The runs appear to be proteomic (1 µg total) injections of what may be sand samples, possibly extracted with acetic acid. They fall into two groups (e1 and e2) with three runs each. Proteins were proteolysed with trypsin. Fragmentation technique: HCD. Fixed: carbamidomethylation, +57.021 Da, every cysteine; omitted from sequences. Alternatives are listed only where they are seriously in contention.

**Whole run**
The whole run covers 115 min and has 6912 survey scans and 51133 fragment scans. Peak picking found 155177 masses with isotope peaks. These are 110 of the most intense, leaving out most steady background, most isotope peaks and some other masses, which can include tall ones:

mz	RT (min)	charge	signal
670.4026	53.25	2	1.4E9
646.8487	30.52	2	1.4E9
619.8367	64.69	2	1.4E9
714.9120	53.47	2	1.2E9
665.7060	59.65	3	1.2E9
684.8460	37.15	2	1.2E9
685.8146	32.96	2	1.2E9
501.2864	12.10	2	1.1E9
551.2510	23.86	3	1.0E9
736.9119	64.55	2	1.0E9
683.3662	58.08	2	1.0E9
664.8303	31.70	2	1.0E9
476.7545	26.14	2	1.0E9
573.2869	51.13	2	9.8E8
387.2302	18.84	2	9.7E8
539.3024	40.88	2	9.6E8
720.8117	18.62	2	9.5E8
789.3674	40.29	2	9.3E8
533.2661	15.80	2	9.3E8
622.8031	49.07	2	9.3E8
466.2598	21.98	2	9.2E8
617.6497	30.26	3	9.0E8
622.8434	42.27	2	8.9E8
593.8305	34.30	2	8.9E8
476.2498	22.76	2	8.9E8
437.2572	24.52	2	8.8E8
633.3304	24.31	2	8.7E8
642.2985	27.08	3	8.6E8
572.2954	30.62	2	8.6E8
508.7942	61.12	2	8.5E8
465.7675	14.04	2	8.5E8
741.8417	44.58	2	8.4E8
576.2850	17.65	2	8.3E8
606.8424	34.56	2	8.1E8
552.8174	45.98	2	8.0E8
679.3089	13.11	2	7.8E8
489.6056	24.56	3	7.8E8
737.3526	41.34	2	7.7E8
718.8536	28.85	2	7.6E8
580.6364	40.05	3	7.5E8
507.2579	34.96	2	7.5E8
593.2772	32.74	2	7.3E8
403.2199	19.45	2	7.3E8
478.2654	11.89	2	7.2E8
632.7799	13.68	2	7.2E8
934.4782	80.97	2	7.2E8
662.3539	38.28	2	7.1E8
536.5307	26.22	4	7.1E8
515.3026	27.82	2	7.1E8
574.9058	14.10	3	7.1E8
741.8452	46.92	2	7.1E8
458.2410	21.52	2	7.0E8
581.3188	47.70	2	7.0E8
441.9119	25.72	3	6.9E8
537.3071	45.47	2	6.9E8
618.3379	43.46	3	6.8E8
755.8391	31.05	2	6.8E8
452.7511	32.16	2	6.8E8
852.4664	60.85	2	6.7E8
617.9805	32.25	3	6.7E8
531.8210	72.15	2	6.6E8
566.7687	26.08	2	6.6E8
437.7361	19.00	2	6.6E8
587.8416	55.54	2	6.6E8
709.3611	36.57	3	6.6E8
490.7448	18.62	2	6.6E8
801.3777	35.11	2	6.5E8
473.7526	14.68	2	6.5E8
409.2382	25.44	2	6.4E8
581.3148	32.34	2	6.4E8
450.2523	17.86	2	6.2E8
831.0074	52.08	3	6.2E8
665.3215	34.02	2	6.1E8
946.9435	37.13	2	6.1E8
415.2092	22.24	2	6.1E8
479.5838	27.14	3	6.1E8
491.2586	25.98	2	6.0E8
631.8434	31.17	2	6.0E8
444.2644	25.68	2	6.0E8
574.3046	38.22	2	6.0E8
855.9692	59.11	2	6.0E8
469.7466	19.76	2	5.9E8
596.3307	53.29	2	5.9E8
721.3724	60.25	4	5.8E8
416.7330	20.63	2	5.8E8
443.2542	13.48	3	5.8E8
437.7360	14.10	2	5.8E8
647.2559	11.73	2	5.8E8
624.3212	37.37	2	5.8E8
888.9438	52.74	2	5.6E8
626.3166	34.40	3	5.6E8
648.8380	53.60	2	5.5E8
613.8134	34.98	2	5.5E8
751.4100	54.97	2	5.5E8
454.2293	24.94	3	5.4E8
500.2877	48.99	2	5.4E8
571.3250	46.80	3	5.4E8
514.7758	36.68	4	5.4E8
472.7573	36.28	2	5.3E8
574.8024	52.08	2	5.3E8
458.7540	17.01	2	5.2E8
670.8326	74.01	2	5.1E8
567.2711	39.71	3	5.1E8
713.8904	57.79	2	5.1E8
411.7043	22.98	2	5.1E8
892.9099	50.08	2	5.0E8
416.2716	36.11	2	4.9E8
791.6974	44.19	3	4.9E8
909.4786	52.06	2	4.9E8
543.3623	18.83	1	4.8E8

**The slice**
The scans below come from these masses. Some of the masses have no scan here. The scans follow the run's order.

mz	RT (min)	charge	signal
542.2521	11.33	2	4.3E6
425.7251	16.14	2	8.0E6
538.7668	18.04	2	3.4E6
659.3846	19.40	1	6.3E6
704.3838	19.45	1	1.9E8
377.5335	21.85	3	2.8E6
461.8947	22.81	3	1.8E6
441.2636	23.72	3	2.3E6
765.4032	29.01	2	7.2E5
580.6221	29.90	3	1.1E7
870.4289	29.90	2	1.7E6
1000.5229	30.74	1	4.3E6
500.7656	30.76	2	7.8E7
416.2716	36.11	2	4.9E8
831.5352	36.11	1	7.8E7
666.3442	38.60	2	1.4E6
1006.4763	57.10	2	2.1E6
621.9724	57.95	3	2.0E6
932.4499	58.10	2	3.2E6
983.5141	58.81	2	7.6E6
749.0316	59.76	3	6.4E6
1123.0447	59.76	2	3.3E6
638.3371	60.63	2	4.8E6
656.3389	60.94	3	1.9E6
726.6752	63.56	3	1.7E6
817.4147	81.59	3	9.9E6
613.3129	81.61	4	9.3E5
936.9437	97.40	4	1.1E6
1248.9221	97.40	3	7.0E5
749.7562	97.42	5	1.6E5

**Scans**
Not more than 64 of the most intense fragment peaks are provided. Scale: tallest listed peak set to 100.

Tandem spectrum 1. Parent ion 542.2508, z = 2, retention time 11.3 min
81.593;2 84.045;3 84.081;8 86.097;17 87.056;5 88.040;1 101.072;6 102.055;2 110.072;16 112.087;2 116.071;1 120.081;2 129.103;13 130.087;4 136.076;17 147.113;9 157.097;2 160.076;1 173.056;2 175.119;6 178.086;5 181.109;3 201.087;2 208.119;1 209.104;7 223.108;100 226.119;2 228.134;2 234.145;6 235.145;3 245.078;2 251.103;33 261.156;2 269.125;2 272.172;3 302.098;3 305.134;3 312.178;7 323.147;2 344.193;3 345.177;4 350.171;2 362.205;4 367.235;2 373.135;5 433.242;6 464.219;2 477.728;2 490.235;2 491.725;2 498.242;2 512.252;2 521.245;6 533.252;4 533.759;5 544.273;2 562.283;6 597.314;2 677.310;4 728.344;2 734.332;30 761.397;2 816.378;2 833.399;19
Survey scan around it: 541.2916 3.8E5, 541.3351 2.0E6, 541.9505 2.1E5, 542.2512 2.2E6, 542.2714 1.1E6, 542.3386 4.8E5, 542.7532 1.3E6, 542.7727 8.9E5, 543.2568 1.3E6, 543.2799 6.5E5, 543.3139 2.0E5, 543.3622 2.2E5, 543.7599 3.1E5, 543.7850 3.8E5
ID: ERAEEMYR, about even
Ions assigned: 84.05 Imm-E-H2O; 102.06 a1; 112.09 Imm-R-NH3; 136.08 Imm-Y; 175.12 y1; 269.13 b2-NH3; 477.73 y7^2; 533.25 precursor-H2O^2

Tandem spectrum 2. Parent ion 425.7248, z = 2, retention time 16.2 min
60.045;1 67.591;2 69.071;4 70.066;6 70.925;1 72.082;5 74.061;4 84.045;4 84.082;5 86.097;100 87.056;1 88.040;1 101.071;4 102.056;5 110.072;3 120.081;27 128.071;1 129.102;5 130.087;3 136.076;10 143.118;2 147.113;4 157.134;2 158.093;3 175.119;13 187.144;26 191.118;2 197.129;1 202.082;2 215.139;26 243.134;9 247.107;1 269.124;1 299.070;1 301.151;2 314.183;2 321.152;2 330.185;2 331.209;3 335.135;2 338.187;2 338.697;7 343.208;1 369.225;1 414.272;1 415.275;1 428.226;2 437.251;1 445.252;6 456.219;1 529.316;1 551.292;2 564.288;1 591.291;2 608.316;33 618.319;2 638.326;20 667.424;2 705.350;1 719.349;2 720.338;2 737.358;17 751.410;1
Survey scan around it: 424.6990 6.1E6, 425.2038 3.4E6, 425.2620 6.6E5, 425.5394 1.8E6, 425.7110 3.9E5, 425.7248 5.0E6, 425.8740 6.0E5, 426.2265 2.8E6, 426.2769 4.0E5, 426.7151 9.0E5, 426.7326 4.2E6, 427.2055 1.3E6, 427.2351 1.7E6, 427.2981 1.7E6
ID: IEYNGVR, almost certain
Ions assigned: 72.08 Imm-V; 84.05 Imm-E-H2O; 86.10 Imm-L/I; 87.06 Imm-N; 102.06 Imm-E; 136.08 Imm-Y; 158.09 y1-NH3; 175.12 y1; 215.14 a2; 243.13 b2; 314.18 y3-NH3; 331.21 y3; 335.14 internal-YNG; 428.23 y4-NH3; 445.25 y4; 591.29 y5-NH3; 608.32 y5; 719.35 y6-H2O; 720.34 y6-NH3; 737.36 y6

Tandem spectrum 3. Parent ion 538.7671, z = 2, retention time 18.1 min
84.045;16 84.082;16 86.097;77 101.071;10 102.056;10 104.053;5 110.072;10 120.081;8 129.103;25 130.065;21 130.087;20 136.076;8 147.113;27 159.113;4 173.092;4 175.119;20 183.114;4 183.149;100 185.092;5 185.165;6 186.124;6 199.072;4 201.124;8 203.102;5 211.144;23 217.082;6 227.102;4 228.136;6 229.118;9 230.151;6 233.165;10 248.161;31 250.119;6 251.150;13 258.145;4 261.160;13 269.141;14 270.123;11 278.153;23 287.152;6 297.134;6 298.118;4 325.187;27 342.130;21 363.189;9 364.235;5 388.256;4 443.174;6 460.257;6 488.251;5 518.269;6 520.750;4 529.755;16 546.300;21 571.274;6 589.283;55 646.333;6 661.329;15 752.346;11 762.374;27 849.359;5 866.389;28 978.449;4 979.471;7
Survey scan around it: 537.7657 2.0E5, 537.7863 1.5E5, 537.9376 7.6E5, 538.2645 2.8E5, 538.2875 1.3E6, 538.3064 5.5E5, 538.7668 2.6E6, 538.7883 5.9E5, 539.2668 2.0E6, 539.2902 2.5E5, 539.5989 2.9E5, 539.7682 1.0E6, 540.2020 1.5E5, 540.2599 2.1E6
ID: PINYPEDTK, almost certain
Ions assigned: 84.05 Imm-E-H2O; 84.08 Imm-K-NH3; 86.10 Imm-L/I; 102.06 Imm-E; 129.10 y1-H2O; 130.09 y1-NH3; 136.08 Imm-Y; 147.11 y1; 183.15 a2; 199.07 internal-DT-H2O; 211.14 b2; 217.08 internal-DT; 227.10 internal-PE; 228.14 internal-IN; 230.15 y2-H2O; 248.16 y2; 325.19 b3; 342.13 internal-PED; 363.19 y3; 443.17 internal-PEDT; 460.26 a4; 488.25 b4; 571.27 y5-H2O; 589.28 y5; 752.35 y6; 849.36 y7-NH3; 866.39 y7; 979.47 y8

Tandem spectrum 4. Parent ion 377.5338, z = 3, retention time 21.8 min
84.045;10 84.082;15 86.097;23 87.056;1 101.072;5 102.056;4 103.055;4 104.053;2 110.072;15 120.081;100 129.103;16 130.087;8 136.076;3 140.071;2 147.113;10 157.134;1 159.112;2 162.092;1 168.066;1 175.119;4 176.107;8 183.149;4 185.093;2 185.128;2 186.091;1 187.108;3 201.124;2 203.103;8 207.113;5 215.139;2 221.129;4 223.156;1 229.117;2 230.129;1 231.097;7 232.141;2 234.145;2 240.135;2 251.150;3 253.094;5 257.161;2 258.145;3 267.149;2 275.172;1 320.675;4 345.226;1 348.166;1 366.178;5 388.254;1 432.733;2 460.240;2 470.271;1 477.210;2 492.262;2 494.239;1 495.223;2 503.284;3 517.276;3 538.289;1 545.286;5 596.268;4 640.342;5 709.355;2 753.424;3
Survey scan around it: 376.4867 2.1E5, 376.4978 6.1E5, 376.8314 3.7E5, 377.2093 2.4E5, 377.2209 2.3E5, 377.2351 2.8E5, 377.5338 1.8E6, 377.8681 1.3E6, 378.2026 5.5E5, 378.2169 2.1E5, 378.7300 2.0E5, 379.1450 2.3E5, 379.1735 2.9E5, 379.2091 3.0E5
ID: FTELHDIQK, almost certain
Ions assigned: 84.05 Imm-E-H2O; 84.08 Imm-K-NH3; 86.10 Imm-L/I; 101.07 Imm-Q; 102.06 Imm-E; 110.07 Imm-H; 120.08 Imm-F; 129.10 y1-H2O; 130.09 y1-NH3; 147.11 y1; 201.12 internal-DI-CO; 203.10 internal-TE-CO; 221.13 a2; 223.16 internal-LH-CO; 229.12 internal-DI; 231.10 internal-TE; 251.15 internal-LH; 253.09 internal-HD; 257.16 y2-H2O; 258.15 y2-NH3; 275.17 y2; 320.68 y5^2; 366.18 internal-LHD; 388.25 y3; 432.73 y7-H2O^2; 492.26 y8^2; 494.24 internal-HDIQ; 495.22 internal-ELHD; 503.28 y4; 640.34 y5; 753.42 y6

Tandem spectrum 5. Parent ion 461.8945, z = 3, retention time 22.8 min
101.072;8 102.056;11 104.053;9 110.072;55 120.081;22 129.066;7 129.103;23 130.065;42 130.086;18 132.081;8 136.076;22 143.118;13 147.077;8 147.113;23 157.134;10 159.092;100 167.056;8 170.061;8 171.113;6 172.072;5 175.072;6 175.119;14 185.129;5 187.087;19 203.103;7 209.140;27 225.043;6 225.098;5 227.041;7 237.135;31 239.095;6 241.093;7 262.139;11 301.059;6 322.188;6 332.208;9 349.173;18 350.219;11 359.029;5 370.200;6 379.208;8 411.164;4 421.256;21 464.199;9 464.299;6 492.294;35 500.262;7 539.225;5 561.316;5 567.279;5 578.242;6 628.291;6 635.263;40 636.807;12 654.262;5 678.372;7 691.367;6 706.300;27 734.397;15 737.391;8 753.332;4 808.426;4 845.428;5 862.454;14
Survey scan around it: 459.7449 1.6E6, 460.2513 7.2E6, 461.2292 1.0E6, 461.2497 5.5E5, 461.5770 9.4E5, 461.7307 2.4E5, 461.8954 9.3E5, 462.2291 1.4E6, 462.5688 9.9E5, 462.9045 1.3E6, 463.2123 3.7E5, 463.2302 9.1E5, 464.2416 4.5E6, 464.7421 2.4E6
ID: HVIAAWAGNDSDK, almost certain
Ions assigned: 101.07 internal-AG-CO; 110.07 Imm-H; 129.07 internal-AG; 129.10 y1-H2O; 130.09 y1-NH3; 147.11 y1; 157.13 internal-IA-CO; 159.09 Imm-W; 172.07 internal-GN; 185.13 internal-IA; 209.14 a2; 237.14 b2; 262.14 y2; 332.21 b3-H2O; 349.17 y3; 350.22 b3; 421.26 b4; 464.20 y4; 464.30 a5; 492.29 b5; 578.24 y5; 635.26 y6; 678.37 b6; 706.30 y7

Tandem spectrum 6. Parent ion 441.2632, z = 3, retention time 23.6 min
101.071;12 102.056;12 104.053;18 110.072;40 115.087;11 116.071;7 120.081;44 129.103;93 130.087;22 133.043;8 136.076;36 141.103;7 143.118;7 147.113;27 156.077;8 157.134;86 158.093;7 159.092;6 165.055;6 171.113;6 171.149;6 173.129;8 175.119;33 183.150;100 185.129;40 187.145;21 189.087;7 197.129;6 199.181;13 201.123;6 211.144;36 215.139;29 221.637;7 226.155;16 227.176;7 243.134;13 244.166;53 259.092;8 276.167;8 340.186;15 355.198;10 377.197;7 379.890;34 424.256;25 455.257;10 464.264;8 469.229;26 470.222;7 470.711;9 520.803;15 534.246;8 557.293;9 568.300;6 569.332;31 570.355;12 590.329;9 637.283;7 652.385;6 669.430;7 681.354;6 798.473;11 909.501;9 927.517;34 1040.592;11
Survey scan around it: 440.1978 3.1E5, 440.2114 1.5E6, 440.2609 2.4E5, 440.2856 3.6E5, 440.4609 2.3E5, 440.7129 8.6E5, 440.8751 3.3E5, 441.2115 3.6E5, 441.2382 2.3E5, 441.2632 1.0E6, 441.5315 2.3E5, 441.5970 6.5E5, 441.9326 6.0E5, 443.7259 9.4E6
ID: LAPIEEVKPTPK, almost certain
Ions assigned: 102.06 Imm-E; 129.10 y1-H2O; 130.09 y1-NH3; 147.11 y1; 157.13 a2; 185.13 b2; 221.64 y4^2; 226.16 y2-H2O; 244.17 y2; 340.19 internal-PIE; 379.89 y10^3; 424.26 y4-H2O; 455.26 y8-H2O^2; 464.26 y8^2; 469.23 internal-PIEE; 520.80 y9^2; 568.30 internal-PIEEV; 569.33 y10^2; 570.36 y5; 669.43 y6; 798.47 y7; 909.50 y8-H2O; 927.52 y8; 1040.59 y9

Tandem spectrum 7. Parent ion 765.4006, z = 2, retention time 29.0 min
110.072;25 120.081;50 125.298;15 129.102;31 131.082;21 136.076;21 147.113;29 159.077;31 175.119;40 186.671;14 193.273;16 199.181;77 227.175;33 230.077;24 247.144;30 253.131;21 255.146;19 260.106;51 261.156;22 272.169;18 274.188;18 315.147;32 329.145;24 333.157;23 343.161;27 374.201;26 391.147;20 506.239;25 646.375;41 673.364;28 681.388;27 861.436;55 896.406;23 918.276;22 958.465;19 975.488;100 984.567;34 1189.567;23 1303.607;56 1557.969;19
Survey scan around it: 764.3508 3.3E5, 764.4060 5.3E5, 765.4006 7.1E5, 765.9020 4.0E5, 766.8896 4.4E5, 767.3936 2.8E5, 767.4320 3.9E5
ID: IINDVNTSGVNEVR, almost certain
Ions assigned: 175.12 y1; 199.18 a2; 227.18 b2; 274.19 y2; 329.15 internal-NDV; 343.16 internal-IND; 673.36 y6; 861.44 y8; 958.47 y9-NH3; 975.49 y9; 1189.57 y11; 1303.61 y12

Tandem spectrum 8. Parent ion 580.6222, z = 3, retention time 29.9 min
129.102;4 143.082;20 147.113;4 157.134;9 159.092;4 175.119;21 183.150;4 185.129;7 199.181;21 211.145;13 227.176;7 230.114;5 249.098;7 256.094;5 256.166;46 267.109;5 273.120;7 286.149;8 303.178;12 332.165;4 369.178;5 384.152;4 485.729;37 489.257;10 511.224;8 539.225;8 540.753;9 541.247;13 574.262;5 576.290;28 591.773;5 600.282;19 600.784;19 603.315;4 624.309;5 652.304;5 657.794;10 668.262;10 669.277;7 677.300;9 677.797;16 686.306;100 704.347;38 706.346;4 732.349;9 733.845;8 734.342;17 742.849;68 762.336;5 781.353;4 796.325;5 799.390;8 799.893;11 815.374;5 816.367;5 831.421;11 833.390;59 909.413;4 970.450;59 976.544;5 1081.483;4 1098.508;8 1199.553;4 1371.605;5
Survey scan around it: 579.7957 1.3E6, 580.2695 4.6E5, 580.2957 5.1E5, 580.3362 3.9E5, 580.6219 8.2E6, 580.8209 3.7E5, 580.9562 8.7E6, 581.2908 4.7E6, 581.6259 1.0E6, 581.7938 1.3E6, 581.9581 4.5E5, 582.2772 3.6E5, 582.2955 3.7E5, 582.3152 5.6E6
ID: AAILGDTQHEQSWQR, almost certain
Ions assigned: 143.08 b2; 157.13 internal-AI-CO; 159.09 Imm-W; 175.12 y1; 185.13 internal-AI; 199.18 internal-IL-CO; 227.18 internal-IL; 230.11 internal-TQ; 249.10 internal-HE-H2O; 256.17 b3; 267.11 internal-HE; 286.15 y2-NH3; 303.18 y2; 485.73 y7^2; 489.26 y3; 540.75 y8-H2O^2; 541.25 y8-NH3^2; 576.29 y4; 591.77 y9-NH3^2; 600.28 y9^2; 600.78 y9^2 M+1; 657.79 y10^2; 677.30 y11-H2O^2; 677.80 y11-NH3^2; 686.31 y11^2; 704.35 y5; 733.85 y12-H2O^2; 734.34 y12-NH3^2; 742.85 y12^2; 799.39 y13^2; 799.89 y13^2 M+1; 815.37 y6-H2O; 816.37 y6-NH3; 833.39 y6; 970.45 y7; 1081.48 y8-NH3; 1098.51 y8; 1199.55 y9; 1371.61 y11

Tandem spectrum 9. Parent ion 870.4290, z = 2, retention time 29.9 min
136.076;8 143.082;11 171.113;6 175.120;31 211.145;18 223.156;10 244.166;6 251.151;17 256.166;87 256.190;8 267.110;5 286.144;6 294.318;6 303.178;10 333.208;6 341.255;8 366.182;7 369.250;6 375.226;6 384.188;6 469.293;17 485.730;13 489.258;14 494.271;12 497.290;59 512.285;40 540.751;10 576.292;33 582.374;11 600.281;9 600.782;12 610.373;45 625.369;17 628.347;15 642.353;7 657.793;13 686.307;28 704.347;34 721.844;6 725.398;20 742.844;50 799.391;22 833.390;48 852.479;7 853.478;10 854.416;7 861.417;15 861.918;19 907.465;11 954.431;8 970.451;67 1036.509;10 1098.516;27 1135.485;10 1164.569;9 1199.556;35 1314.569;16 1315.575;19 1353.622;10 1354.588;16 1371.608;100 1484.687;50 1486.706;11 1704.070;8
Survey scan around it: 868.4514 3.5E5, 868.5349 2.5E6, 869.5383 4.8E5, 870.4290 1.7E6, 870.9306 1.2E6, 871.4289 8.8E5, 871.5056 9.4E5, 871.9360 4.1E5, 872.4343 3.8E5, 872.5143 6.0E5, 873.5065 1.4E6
The same neutral mass as scan 8, at another charge and at about the same time. The peaks in common include that scan's y8, y9, y9^2, y10^2, y11, y11^2, y12^2 and y13^2.
ID: AAILGDTQHEQSWQR, almost certain
Ions assigned: 143.08 b2; 171.11 internal-LG; 175.12 y1; 256.17 b3; 267.11 internal-HE; 303.18 y2; 341.26 a4; 369.25 b4; 485.73 y7^2; 489.26 y3; 540.75 y8-H2O^2; 576.29 y4; 600.28 y9^2; 600.78 y9^2 M+1; 642.35 b7; 657.79 y10^2; 686.31 y11^2; 704.35 y5; 742.84 y12^2; 799.39 y13^2; 833.39 y6; 861.42 precursor-H2O^2; 861.92 precursor-NH3^2; 907.47 b9; 970.45 y7; 1036.51 b10; 1098.52 y8; 1164.57 b11; 1199.56 y9; 1354.59 y11-NH3; 1371.61 y11; 1484.69 y12

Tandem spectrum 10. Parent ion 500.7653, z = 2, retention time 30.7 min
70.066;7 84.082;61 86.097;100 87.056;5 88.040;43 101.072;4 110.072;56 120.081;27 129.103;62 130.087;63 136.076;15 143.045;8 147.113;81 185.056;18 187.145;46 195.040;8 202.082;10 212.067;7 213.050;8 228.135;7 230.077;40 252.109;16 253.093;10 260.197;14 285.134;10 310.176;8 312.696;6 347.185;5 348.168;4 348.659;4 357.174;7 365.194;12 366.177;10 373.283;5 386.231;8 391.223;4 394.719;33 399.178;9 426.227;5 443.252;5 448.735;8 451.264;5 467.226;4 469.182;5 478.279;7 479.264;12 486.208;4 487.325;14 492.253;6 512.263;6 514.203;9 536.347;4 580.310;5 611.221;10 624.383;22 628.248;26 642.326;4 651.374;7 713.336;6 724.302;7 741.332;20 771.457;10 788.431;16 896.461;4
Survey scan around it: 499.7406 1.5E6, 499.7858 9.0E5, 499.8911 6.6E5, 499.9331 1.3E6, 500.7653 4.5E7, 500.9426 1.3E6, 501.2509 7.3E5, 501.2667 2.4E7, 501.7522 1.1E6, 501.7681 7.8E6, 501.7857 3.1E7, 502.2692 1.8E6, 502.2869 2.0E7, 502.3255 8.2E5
ID: DNFHNLLK, almost certain
Ions assigned: 84.08 Imm-K-NH3; 86.10 Imm-L/I; 87.06 Imm-N; 88.04 a1; 110.07 Imm-H; 120.08 Imm-F; 129.10 y1-H2O; 130.09 y1-NH3; 147.11 y1; 202.08 a2; 212.07 b2-H2O; 213.05 b2-NH3; 228.14 internal-NL; 230.08 b2; 252.11 internal-HN; 260.20 y2; 285.13 internal-FH; 312.70 y5^2; 365.19 internal-HNL; 373.28 y3; 386.23 y6^2; 399.18 internal-NFH; 443.25 y7^2; 478.28 internal-HNLL; 486.21 a4; 487.33 y4; 492.25 precursor-NH3^2; 512.26 internal-FHNL; 514.20 b4; 611.22 b5-NH3; 624.38 y5; 628.25 b5; 713.34 a6; 724.30 b6-NH3; 741.33 b6; 771.46 y6

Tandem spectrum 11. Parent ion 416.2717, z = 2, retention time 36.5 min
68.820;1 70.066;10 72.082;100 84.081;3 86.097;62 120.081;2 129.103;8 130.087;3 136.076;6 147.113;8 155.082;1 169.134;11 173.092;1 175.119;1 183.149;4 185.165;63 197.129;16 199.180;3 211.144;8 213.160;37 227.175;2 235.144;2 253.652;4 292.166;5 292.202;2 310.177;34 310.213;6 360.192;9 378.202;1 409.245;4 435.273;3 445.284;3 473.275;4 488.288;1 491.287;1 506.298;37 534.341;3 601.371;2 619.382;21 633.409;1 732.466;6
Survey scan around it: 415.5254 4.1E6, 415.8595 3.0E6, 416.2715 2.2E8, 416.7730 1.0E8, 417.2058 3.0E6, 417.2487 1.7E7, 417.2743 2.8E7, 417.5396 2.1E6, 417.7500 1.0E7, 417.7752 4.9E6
ID: VLLPVYK, almost certain
Ions assigned: 70.07 Imm-P; 72.08 Imm-V; 84.08 Imm-K-NH3; 86.10 Imm-L/I; 129.10 y1-H2O; 130.09 y1-NH3; 136.08 Imm-Y; 147.11 y1; 169.13 internal-PV-CO; 183.15 internal-LP-CO; 185.17 a2; 197.13 internal-PV; 199.18 internal-LL-CO; 211.14 internal-LP; 213.16 b2; 227.18 internal-LL; 253.65 y4^2; 292.17 y2-H2O; 310.18 y2; 310.21 internal-LPV; 360.19 internal-PVY; 409.25 y3; 473.28 internal-LPVY; 488.29 y4-H2O; 506.30 y4; 619.38 y5; 732.47 y6

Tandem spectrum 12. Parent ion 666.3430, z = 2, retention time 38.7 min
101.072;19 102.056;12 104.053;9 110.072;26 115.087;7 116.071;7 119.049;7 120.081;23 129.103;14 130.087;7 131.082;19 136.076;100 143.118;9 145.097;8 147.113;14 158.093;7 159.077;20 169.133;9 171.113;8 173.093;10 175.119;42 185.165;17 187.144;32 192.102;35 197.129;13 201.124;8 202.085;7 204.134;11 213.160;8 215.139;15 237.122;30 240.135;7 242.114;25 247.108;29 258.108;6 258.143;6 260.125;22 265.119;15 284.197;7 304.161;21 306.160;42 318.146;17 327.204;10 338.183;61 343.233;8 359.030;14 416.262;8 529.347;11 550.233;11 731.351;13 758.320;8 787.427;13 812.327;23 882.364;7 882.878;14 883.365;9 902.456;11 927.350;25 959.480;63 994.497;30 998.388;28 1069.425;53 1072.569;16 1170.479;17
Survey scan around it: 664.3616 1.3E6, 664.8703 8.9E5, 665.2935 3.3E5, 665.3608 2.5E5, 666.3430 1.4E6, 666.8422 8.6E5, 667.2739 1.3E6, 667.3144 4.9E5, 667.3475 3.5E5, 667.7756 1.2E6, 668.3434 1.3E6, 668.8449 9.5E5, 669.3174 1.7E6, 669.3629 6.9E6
ID: SATLGDEEIQLR, almost certain
Ions assigned: 101.07 Imm-Q; 102.06 Imm-E; 131.08 a2; 158.09 y1-NH3; 159.08 b2; 175.12 y1; 242.11 b3-H2O; 260.13 b3; 416.26 y3; 529.35 y4; 787.43 y6; 902.46 y7; 959.48 y8; 1072.57 y9

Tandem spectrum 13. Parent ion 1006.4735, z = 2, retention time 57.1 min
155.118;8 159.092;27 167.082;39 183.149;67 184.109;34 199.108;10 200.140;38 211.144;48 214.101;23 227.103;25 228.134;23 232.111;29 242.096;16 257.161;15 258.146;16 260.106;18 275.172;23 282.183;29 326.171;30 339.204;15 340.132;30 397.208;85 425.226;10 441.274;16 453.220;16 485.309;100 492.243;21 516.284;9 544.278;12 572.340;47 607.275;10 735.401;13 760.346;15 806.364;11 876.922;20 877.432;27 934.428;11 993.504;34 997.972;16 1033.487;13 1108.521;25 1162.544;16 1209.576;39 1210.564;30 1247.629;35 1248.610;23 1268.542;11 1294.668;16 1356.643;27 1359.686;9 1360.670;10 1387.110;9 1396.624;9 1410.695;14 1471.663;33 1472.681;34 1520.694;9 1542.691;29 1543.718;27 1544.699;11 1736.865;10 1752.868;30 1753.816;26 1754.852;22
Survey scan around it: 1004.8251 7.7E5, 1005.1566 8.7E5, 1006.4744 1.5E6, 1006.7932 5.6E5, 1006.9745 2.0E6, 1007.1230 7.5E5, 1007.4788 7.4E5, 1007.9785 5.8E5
ID: QMPLADFTDGSNYSPIQK, almost certain
Ions assigned: 232.11 a2; 242.10 b2-H2O; 257.16 y2-H2O; 258.15 y2-NH3; 260.11 b2; 275.17 y2; 282.18 internal-PLA; 339.20 internal-PIQ; 340.13 b3-NH3; 397.21 internal-PLAD; 453.22 b4-NH3; 485.31 y4; 544.28 internal-PLADF; 572.34 y5; 735.40 y6; 876.92 y16^2; 993.50 y9; 997.97 precursor-NH3^2; 1108.52 y10; 1209.58 y11; 1356.64 y12; 1471.66 y13; 1542.69 y14; 1752.87 y16
Probable second peptide in the scan: NIWANFTEEQHQEEVEVQQADTSER, charge 3, m/z 1006.46; its peaks: 228.13 b2; 492.24 y4; 806.36 y7; 934.43 y8; 1033.49 y9

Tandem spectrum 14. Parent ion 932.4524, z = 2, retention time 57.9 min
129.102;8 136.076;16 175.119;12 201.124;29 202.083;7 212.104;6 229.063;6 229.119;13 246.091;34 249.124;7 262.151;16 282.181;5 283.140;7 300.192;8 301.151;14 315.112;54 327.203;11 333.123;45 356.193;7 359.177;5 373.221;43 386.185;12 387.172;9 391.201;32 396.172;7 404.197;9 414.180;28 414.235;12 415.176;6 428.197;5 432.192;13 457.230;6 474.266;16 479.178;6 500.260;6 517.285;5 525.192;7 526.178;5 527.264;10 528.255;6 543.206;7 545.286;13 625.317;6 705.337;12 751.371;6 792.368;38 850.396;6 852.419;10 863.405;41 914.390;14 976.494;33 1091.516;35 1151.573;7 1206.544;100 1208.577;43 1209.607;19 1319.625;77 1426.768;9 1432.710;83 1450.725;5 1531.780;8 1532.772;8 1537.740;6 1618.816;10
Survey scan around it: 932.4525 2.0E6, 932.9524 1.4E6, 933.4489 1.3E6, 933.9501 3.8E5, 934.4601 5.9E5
ID: MNSVLIDDLASCATPTR, almost certain
Ions assigned: 175.12 y1; 201.12 internal-ID-CO; 202.08 internal-NS; 229.06 b2-NH3; 229.12 internal-ID; 246.09 b2; 282.18 internal-SVL-H2O; 283.14 internal-NSV-H2O; 300.19 internal-SVL; 301.15 internal-NSV; 315.11 b3-H2O; 333.12 b3; 356.19 y3-NH3; 373.22 y3; 404.20 a4; 414.18 b4-H2O; 414.24 internal-NSVL; 432.19 b4; 457.23 internal-LIDD; 474.27 y4; 527.26 b5-H2O; 705.34 y6; 792.37 y7; 863.41 y8; 976.49 y9; 1091.52 y10; 1206.54 y11; 1319.63 y12; 1432.71 y13; 1531.78 y14; 1532.77 y14 M+1; 1618.82 y15

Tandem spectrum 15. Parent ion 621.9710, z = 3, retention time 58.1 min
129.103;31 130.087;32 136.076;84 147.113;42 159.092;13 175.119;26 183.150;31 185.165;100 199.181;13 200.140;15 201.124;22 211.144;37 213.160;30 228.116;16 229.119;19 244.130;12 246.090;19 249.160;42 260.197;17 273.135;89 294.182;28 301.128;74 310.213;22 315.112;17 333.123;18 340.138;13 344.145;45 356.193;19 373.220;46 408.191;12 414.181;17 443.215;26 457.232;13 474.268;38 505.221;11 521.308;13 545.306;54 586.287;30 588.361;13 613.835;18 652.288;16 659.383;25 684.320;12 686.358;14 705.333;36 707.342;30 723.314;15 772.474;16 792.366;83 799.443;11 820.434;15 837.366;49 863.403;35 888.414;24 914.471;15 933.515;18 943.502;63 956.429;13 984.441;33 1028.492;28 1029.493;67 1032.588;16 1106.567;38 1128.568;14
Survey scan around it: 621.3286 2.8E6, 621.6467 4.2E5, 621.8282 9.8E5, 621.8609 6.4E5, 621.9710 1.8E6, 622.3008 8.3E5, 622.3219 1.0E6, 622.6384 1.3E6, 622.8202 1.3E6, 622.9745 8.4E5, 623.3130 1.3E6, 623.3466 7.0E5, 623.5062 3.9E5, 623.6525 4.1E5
The same neutral mass as scan 14, at another charge and at about the same time. Shared peaks include scan 14's b2, b3, y1, y3, y4, y6, y7 and y8.
ID: MNSVLIDDLASCATPTR, almost certain
Ions assigned: 175.12 y1; 246.09 b2; 315.11 b3-H2O; 333.12 b3; 344.15 internal-IDD; 356.19 y3-NH3; 373.22 y3; 414.18 b4-H2O; 457.23 internal-LIDD; 474.27 y4; 545.31 y5; 705.33 y6; 792.37 y7; 863.40 y8; 888.41 b8

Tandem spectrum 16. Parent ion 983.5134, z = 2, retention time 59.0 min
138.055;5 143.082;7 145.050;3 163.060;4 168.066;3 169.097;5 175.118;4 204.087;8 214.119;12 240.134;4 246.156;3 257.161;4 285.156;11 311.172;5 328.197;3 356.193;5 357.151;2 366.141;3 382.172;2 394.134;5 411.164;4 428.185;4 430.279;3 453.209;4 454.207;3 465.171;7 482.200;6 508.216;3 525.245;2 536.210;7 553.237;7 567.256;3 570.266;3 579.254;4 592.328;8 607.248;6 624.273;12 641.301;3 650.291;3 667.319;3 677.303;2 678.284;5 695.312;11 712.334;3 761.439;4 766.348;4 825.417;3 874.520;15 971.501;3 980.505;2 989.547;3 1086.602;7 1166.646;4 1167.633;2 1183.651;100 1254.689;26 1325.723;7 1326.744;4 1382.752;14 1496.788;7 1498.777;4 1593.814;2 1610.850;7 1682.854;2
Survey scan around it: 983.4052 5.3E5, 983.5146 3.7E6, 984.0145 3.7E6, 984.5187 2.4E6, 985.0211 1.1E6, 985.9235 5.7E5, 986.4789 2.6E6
ID: AAAAANNGAAPPDLSLMALAR, almost certain
Ions assigned: 143.08 b2; 169.10 internal-AP; 175.12 y1; 214.12 b3; 240.13 internal-AAP; 246.16 y2; 257.16 a4; 285.16 b4; 328.20 a5; 356.19 b5; 357.15 internal-ANNG; 430.28 y4; 453.21 b6-NH3; 567.26 b7-NH3; 592.33 y11^2; 624.27 b8-NH3; 641.30 b8; 695.31 b9-NH3; 712.33 b9; 761.44 y7; 766.35 b10-NH3; 874.52 y8; 989.55 y9; 1086.60 y10; 1183.65 y11; 1254.69 y12; 1325.72 y13; 1382.75 y14; 1496.79 y15; 1593.81 y16-NH3; 1610.85 y16

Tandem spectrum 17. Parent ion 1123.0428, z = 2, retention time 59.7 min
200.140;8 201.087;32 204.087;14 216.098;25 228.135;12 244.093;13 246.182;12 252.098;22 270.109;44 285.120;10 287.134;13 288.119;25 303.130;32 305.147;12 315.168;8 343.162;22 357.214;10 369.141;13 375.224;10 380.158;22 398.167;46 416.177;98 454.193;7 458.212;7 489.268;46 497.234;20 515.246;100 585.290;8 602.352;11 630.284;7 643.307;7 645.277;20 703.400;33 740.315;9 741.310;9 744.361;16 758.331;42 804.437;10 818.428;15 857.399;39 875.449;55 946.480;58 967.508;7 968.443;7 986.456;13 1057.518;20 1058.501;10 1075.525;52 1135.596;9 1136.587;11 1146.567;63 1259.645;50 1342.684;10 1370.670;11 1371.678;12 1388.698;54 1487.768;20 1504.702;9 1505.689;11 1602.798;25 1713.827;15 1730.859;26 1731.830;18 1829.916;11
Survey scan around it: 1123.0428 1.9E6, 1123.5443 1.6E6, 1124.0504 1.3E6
ID: (+42.01)-ASSQVQDVELAEAGDTINEVK, almost certain
Ions assigned: 200.14 internal-QV-CO; 201.09 b2; 216.10 internal-SQ; 228.14 internal-QV; 244.09 internal-QD; 246.18 y2; 270.11 b3-H2O; 285.12 internal-SSQ-H2O; 288.12 b3; 303.13 internal-SSQ; 315.17 internal-SQV; 343.16 internal-VQD; 357.21 y3-H2O; 375.22 y3; 398.17 b4-H2O; 416.18 b4; 489.27 y4; 497.23 b5-H2O; 515.25 b5; 602.35 y5; 643.31 b6; 703.40 y6; 740.32 b7-H2O; 741.31 b7-NH3; 758.33 b7; 818.43 y7; 857.40 b8; 875.45 y8; 946.48 y9; 968.44 b9-H2O; 986.46 b9; 1057.52 y10-H2O; 1058.50 y10-NH3; 1075.53 y10; 1146.57 y11; 1259.65 y12; 1371.68 y13-NH3; 1388.70 y13; 1487.77 y14; 1602.80 y15; 1713.83 y16-NH3; 1730.86 y16; 1829.92 y17

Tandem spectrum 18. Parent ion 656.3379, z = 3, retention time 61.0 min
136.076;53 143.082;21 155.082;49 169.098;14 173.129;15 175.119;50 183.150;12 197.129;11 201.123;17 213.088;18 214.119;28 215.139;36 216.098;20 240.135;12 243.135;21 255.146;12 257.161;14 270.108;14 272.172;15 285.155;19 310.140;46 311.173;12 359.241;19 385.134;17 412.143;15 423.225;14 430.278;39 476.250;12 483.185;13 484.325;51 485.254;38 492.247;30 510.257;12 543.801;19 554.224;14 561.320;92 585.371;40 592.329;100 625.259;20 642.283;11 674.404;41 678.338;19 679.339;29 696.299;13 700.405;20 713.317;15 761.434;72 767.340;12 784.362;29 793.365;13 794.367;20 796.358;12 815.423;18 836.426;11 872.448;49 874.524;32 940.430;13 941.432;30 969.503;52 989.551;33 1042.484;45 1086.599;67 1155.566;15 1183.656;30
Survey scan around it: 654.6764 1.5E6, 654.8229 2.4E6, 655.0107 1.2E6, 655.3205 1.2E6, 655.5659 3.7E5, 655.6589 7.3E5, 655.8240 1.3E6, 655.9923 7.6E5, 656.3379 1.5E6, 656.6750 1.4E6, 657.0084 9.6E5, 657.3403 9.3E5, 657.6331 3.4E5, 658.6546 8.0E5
Relative to scan 16, the neutral mass is about 0.98 Da heavier. The peaks in common include that scan's y1, y4, y7, y8, y9, y10, y11 and y11^2. Moved by the same mass: scan 16's b8 to 642.28, b9 to 713.32.
ID: AAAAANN(+0.98)GAAPPDLSLMALAR, about even; alternatively AAAAAN(+0.98)NGAAPPDLSLMALAR, less likely
Ions assigned for the first candidate: 143.08 b2; 169.10 internal-AP; 173.13 internal-LS-CO; 175.12 y1; 201.12 internal-LS; 213.09 internal-PD; 214.12 b3; 240.14 internal-AAP; 257.16 a4; 285.16 b4; 310.14 internal-PPD; 359.24 y3; 423.23 internal-PPDL; 430.28 y4; 510.26 internal-PPDLS; 543.80 y10^2; 561.32 y5; 592.33 y11^2; 625.26 b8-NH3; 642.28 b8; 674.40 y6; 696.30 b9-NH3; 713.32 b9; 761.43 y7; 767.34 b10-NH3; 784.36 b10; 874.52 y8; 989.55 y9; 1086.60 y10; 1183.66 y11

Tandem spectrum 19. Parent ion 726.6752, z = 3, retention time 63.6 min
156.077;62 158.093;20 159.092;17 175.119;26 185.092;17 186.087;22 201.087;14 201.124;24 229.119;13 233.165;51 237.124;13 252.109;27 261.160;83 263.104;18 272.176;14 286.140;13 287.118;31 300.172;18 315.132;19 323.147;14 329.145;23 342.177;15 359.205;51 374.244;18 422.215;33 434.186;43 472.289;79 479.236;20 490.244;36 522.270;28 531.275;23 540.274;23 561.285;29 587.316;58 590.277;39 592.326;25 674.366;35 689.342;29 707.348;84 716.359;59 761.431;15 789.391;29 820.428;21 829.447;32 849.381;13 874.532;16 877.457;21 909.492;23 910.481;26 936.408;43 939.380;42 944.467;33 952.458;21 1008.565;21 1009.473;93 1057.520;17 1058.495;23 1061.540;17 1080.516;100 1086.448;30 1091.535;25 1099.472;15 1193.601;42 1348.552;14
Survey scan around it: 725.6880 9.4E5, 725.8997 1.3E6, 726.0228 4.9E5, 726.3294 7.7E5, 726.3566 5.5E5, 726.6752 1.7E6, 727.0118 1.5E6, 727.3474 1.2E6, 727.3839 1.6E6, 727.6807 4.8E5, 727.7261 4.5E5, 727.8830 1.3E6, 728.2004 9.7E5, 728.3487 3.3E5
ID: HNAVGIDLGTTYSCVGVFMH, almost certain
Ions assigned: 156.08 y1; 252.11 b2; 286.14 internal-GID; 287.12 y2; 323.15 b3; 342.18 internal-NAVG; 422.22 b4; 434.19 y3; 479.24 b5; 531.28 b11-H2O^2; 540.27 b11^2; 590.28 y5; 592.33 b6; 689.34 y6; 707.35 b7; 820.43 b8; 849.38 y7; 877.46 b9; 936.41 y8; 1061.54 b11-H2O; 1099.47 y9

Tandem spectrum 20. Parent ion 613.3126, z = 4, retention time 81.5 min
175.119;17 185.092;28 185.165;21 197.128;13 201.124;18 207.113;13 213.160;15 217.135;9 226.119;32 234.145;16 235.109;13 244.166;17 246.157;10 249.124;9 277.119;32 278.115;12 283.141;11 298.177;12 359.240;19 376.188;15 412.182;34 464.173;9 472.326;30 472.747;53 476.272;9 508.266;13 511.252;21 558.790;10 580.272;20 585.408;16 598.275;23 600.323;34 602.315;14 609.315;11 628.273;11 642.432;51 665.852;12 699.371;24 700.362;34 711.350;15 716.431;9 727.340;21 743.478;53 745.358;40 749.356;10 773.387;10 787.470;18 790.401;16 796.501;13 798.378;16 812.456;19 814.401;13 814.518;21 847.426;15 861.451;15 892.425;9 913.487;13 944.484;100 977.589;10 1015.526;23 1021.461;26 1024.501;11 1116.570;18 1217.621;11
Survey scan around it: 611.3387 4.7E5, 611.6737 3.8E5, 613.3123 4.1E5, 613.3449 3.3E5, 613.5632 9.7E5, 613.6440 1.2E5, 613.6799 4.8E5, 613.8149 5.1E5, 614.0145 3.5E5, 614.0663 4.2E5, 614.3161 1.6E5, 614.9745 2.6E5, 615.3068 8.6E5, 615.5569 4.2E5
ID: PQGEVSFFEVLTTAPFSHELSK, almost certain
Ions assigned: 185.17 internal-VL-CO; 201.12 internal-LS; 207.11 internal-SF-CO; 213.16 internal-VL; 226.12 b2; 234.15 y2; 235.11 internal-SF; 249.12 internal-FE-CO; 277.12 internal-FE; 283.14 b3; 376.19 internal-FEV; 412.18 b4; 472.75 y8^2; 476.27 y4; 508.27 y9^2; 511.25 b5; 558.79 y10^2; 580.27 b6-H2O; 598.28 b6; 609.32 y11^2; 665.85 y12^2; 700.36 y6; 711.35 internal-PFSHEL; 727.34 b7-H2O; 745.36 b7; 847.43 y7; 892.43 b8; 944.48 y8; 1015.53 y9; 1021.46 b9; 1116.57 y10; 1217.62 y11
Probable second peptide in the scan: VGLTNYAAAYATGLLLAR, charge 3, m/z 613.35; its peaks: 175.12 y1; 246.16 y2; 359.24 y3; 472.33 y4; 585.41 y5; 642.43 y6; 743.48 y7; 814.52 y8; 861.45 b9

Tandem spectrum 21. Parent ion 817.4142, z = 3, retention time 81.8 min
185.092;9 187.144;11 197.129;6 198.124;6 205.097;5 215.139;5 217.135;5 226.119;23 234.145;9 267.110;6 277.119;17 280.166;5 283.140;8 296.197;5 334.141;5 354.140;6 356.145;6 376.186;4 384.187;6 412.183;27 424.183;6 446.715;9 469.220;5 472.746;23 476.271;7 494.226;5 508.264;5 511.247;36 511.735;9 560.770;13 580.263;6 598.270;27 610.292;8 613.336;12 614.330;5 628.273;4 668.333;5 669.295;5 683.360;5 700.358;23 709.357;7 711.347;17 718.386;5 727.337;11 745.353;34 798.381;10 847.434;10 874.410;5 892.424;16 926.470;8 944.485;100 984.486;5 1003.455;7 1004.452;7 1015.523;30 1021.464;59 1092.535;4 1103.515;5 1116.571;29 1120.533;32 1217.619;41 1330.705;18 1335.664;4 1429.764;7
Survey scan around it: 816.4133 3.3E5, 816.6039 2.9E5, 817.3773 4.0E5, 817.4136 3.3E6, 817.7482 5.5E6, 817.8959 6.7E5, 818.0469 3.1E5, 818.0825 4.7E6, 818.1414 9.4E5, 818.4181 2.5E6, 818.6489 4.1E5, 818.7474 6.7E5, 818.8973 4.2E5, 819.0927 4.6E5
The same neutral mass as scan 20, in a different charge state and at about the same time. Shared peaks include that scan's y6, y7, y8, y8^2, y9, y9^2, y10 and y11.
ID: PQGEVSFFEVLTTAPFSHELSK, almost certain
Ions assigned: 187.14 internal-LT-CO; 197.13 internal-LT-H2O; 198.12 a2; 215.14 internal-LT; 226.12 b2; 234.15 y2; 267.11 internal-HE; 277.12 internal-FE; 283.14 b3; 354.14 internal-SHE; 376.19 internal-FEV; 384.19 a4; 412.18 b4; 469.22 internal-PFSH; 472.75 y8^2; 476.27 y4; 494.23 b5-NH3; 508.26 y9^2; 511.25 b5; 613.34 y5; 700.36 y6; 711.35 internal-PFSHEL; 727.34 b7-H2O; 745.35 b7; 847.43 y7; 874.41 b8-H2O; 892.42 b8; 926.47 y8-H2O; 944.49 y8; 1003.46 b9-H2O; 1004.45 b9-H2O M+1; 1015.52 y9; 1021.46 b9; 1092.54 a10; 1103.52 b10-NH3; 1116.57 y10; 1120.53 b10; 1217.62 y11; 1330.71 y12; 1429.76 y13

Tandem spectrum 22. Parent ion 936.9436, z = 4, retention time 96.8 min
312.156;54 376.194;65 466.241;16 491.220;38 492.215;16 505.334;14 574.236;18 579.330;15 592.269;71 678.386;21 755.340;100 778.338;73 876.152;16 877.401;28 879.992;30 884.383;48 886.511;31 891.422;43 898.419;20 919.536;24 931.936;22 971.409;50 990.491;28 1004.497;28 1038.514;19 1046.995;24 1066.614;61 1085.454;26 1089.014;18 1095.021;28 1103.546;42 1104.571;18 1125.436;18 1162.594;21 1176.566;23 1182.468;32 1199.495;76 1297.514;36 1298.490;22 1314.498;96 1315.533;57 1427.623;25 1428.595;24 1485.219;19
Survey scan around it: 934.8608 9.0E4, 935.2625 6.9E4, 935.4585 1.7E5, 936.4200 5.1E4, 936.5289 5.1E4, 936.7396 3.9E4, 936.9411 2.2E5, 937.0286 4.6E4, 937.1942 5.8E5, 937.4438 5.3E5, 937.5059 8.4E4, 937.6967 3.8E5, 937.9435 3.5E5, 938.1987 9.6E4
ID: AGTPVDMMIDAIVPHLEEGDIIIDGGNSEYTDSNR, highly likely
Ions assigned: 312.16 internal-PVD; 376.19 y3; 491.22 y4; 574.24 internal-PVDMM; 592.27 y5; 755.34 y6; 884.38 y7; 898.42 b9-H2O; 971.41 y8; 1085.45 y9; 1125.44 y10-NH3; 1182.47 y11-NH3; 1199.50 y11; 1297.51 y12-NH3; 1314.50 y12; 1427.62 y13

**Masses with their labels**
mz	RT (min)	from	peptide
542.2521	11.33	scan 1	ERAEEMYR (uncertain)
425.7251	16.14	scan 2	IEYNGVR
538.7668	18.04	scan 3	PINYPEDTK
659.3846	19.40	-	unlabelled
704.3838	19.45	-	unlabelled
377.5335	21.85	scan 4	FTELHDIQK
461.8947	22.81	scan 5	HVIAAWAGNDSDK
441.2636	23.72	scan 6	LAPIEEVKPTPK
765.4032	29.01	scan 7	IINDVNTSGVNEVR
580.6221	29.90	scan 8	AAILGDTQHEQSWQR
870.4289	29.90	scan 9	AAILGDTQHEQSWQR
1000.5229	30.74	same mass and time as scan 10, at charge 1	DNFHNLLK
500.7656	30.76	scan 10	DNFHNLLK
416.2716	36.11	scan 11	VLLPVYK
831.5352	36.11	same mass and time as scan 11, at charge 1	VLLPVYK
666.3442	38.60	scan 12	SATLGDEEIQLR
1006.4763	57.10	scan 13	QMPLADFTDGSNYSPIQK
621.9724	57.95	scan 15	MNSVLIDDLASCATPTR
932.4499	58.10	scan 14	MNSVLIDDLASCATPTR
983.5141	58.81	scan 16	AAAAANNGAAPPDLSLMALAR
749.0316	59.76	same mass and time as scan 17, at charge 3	(+42.01)-ASSQVQDVELAEAGDTINEVK
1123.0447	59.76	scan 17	(+42.01)-ASSQVQDVELAEAGDTINEVK
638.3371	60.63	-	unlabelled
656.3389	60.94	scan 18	AAAAANN(+0.98)GAAPPDLSLMALAR (site uncertain)
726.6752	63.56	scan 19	HNAVGIDLGTTYSCVGVFMH
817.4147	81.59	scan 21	PQGEVSFFEVLTTAPFSHELSK
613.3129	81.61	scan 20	PQGEVSFFEVLTTAPFSHELSK
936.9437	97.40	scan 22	AGTPVDMMIDAIVPHLEEGDIIIDGGNSEYTDSNR
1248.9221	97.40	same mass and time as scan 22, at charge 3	AGTPVDMMIDAIVPHLEEGDIIIDGGNSEYTDSNR
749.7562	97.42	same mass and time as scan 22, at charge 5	AGTPVDMMIDAIVPHLEEGDIIIDGGNSEYTDSNR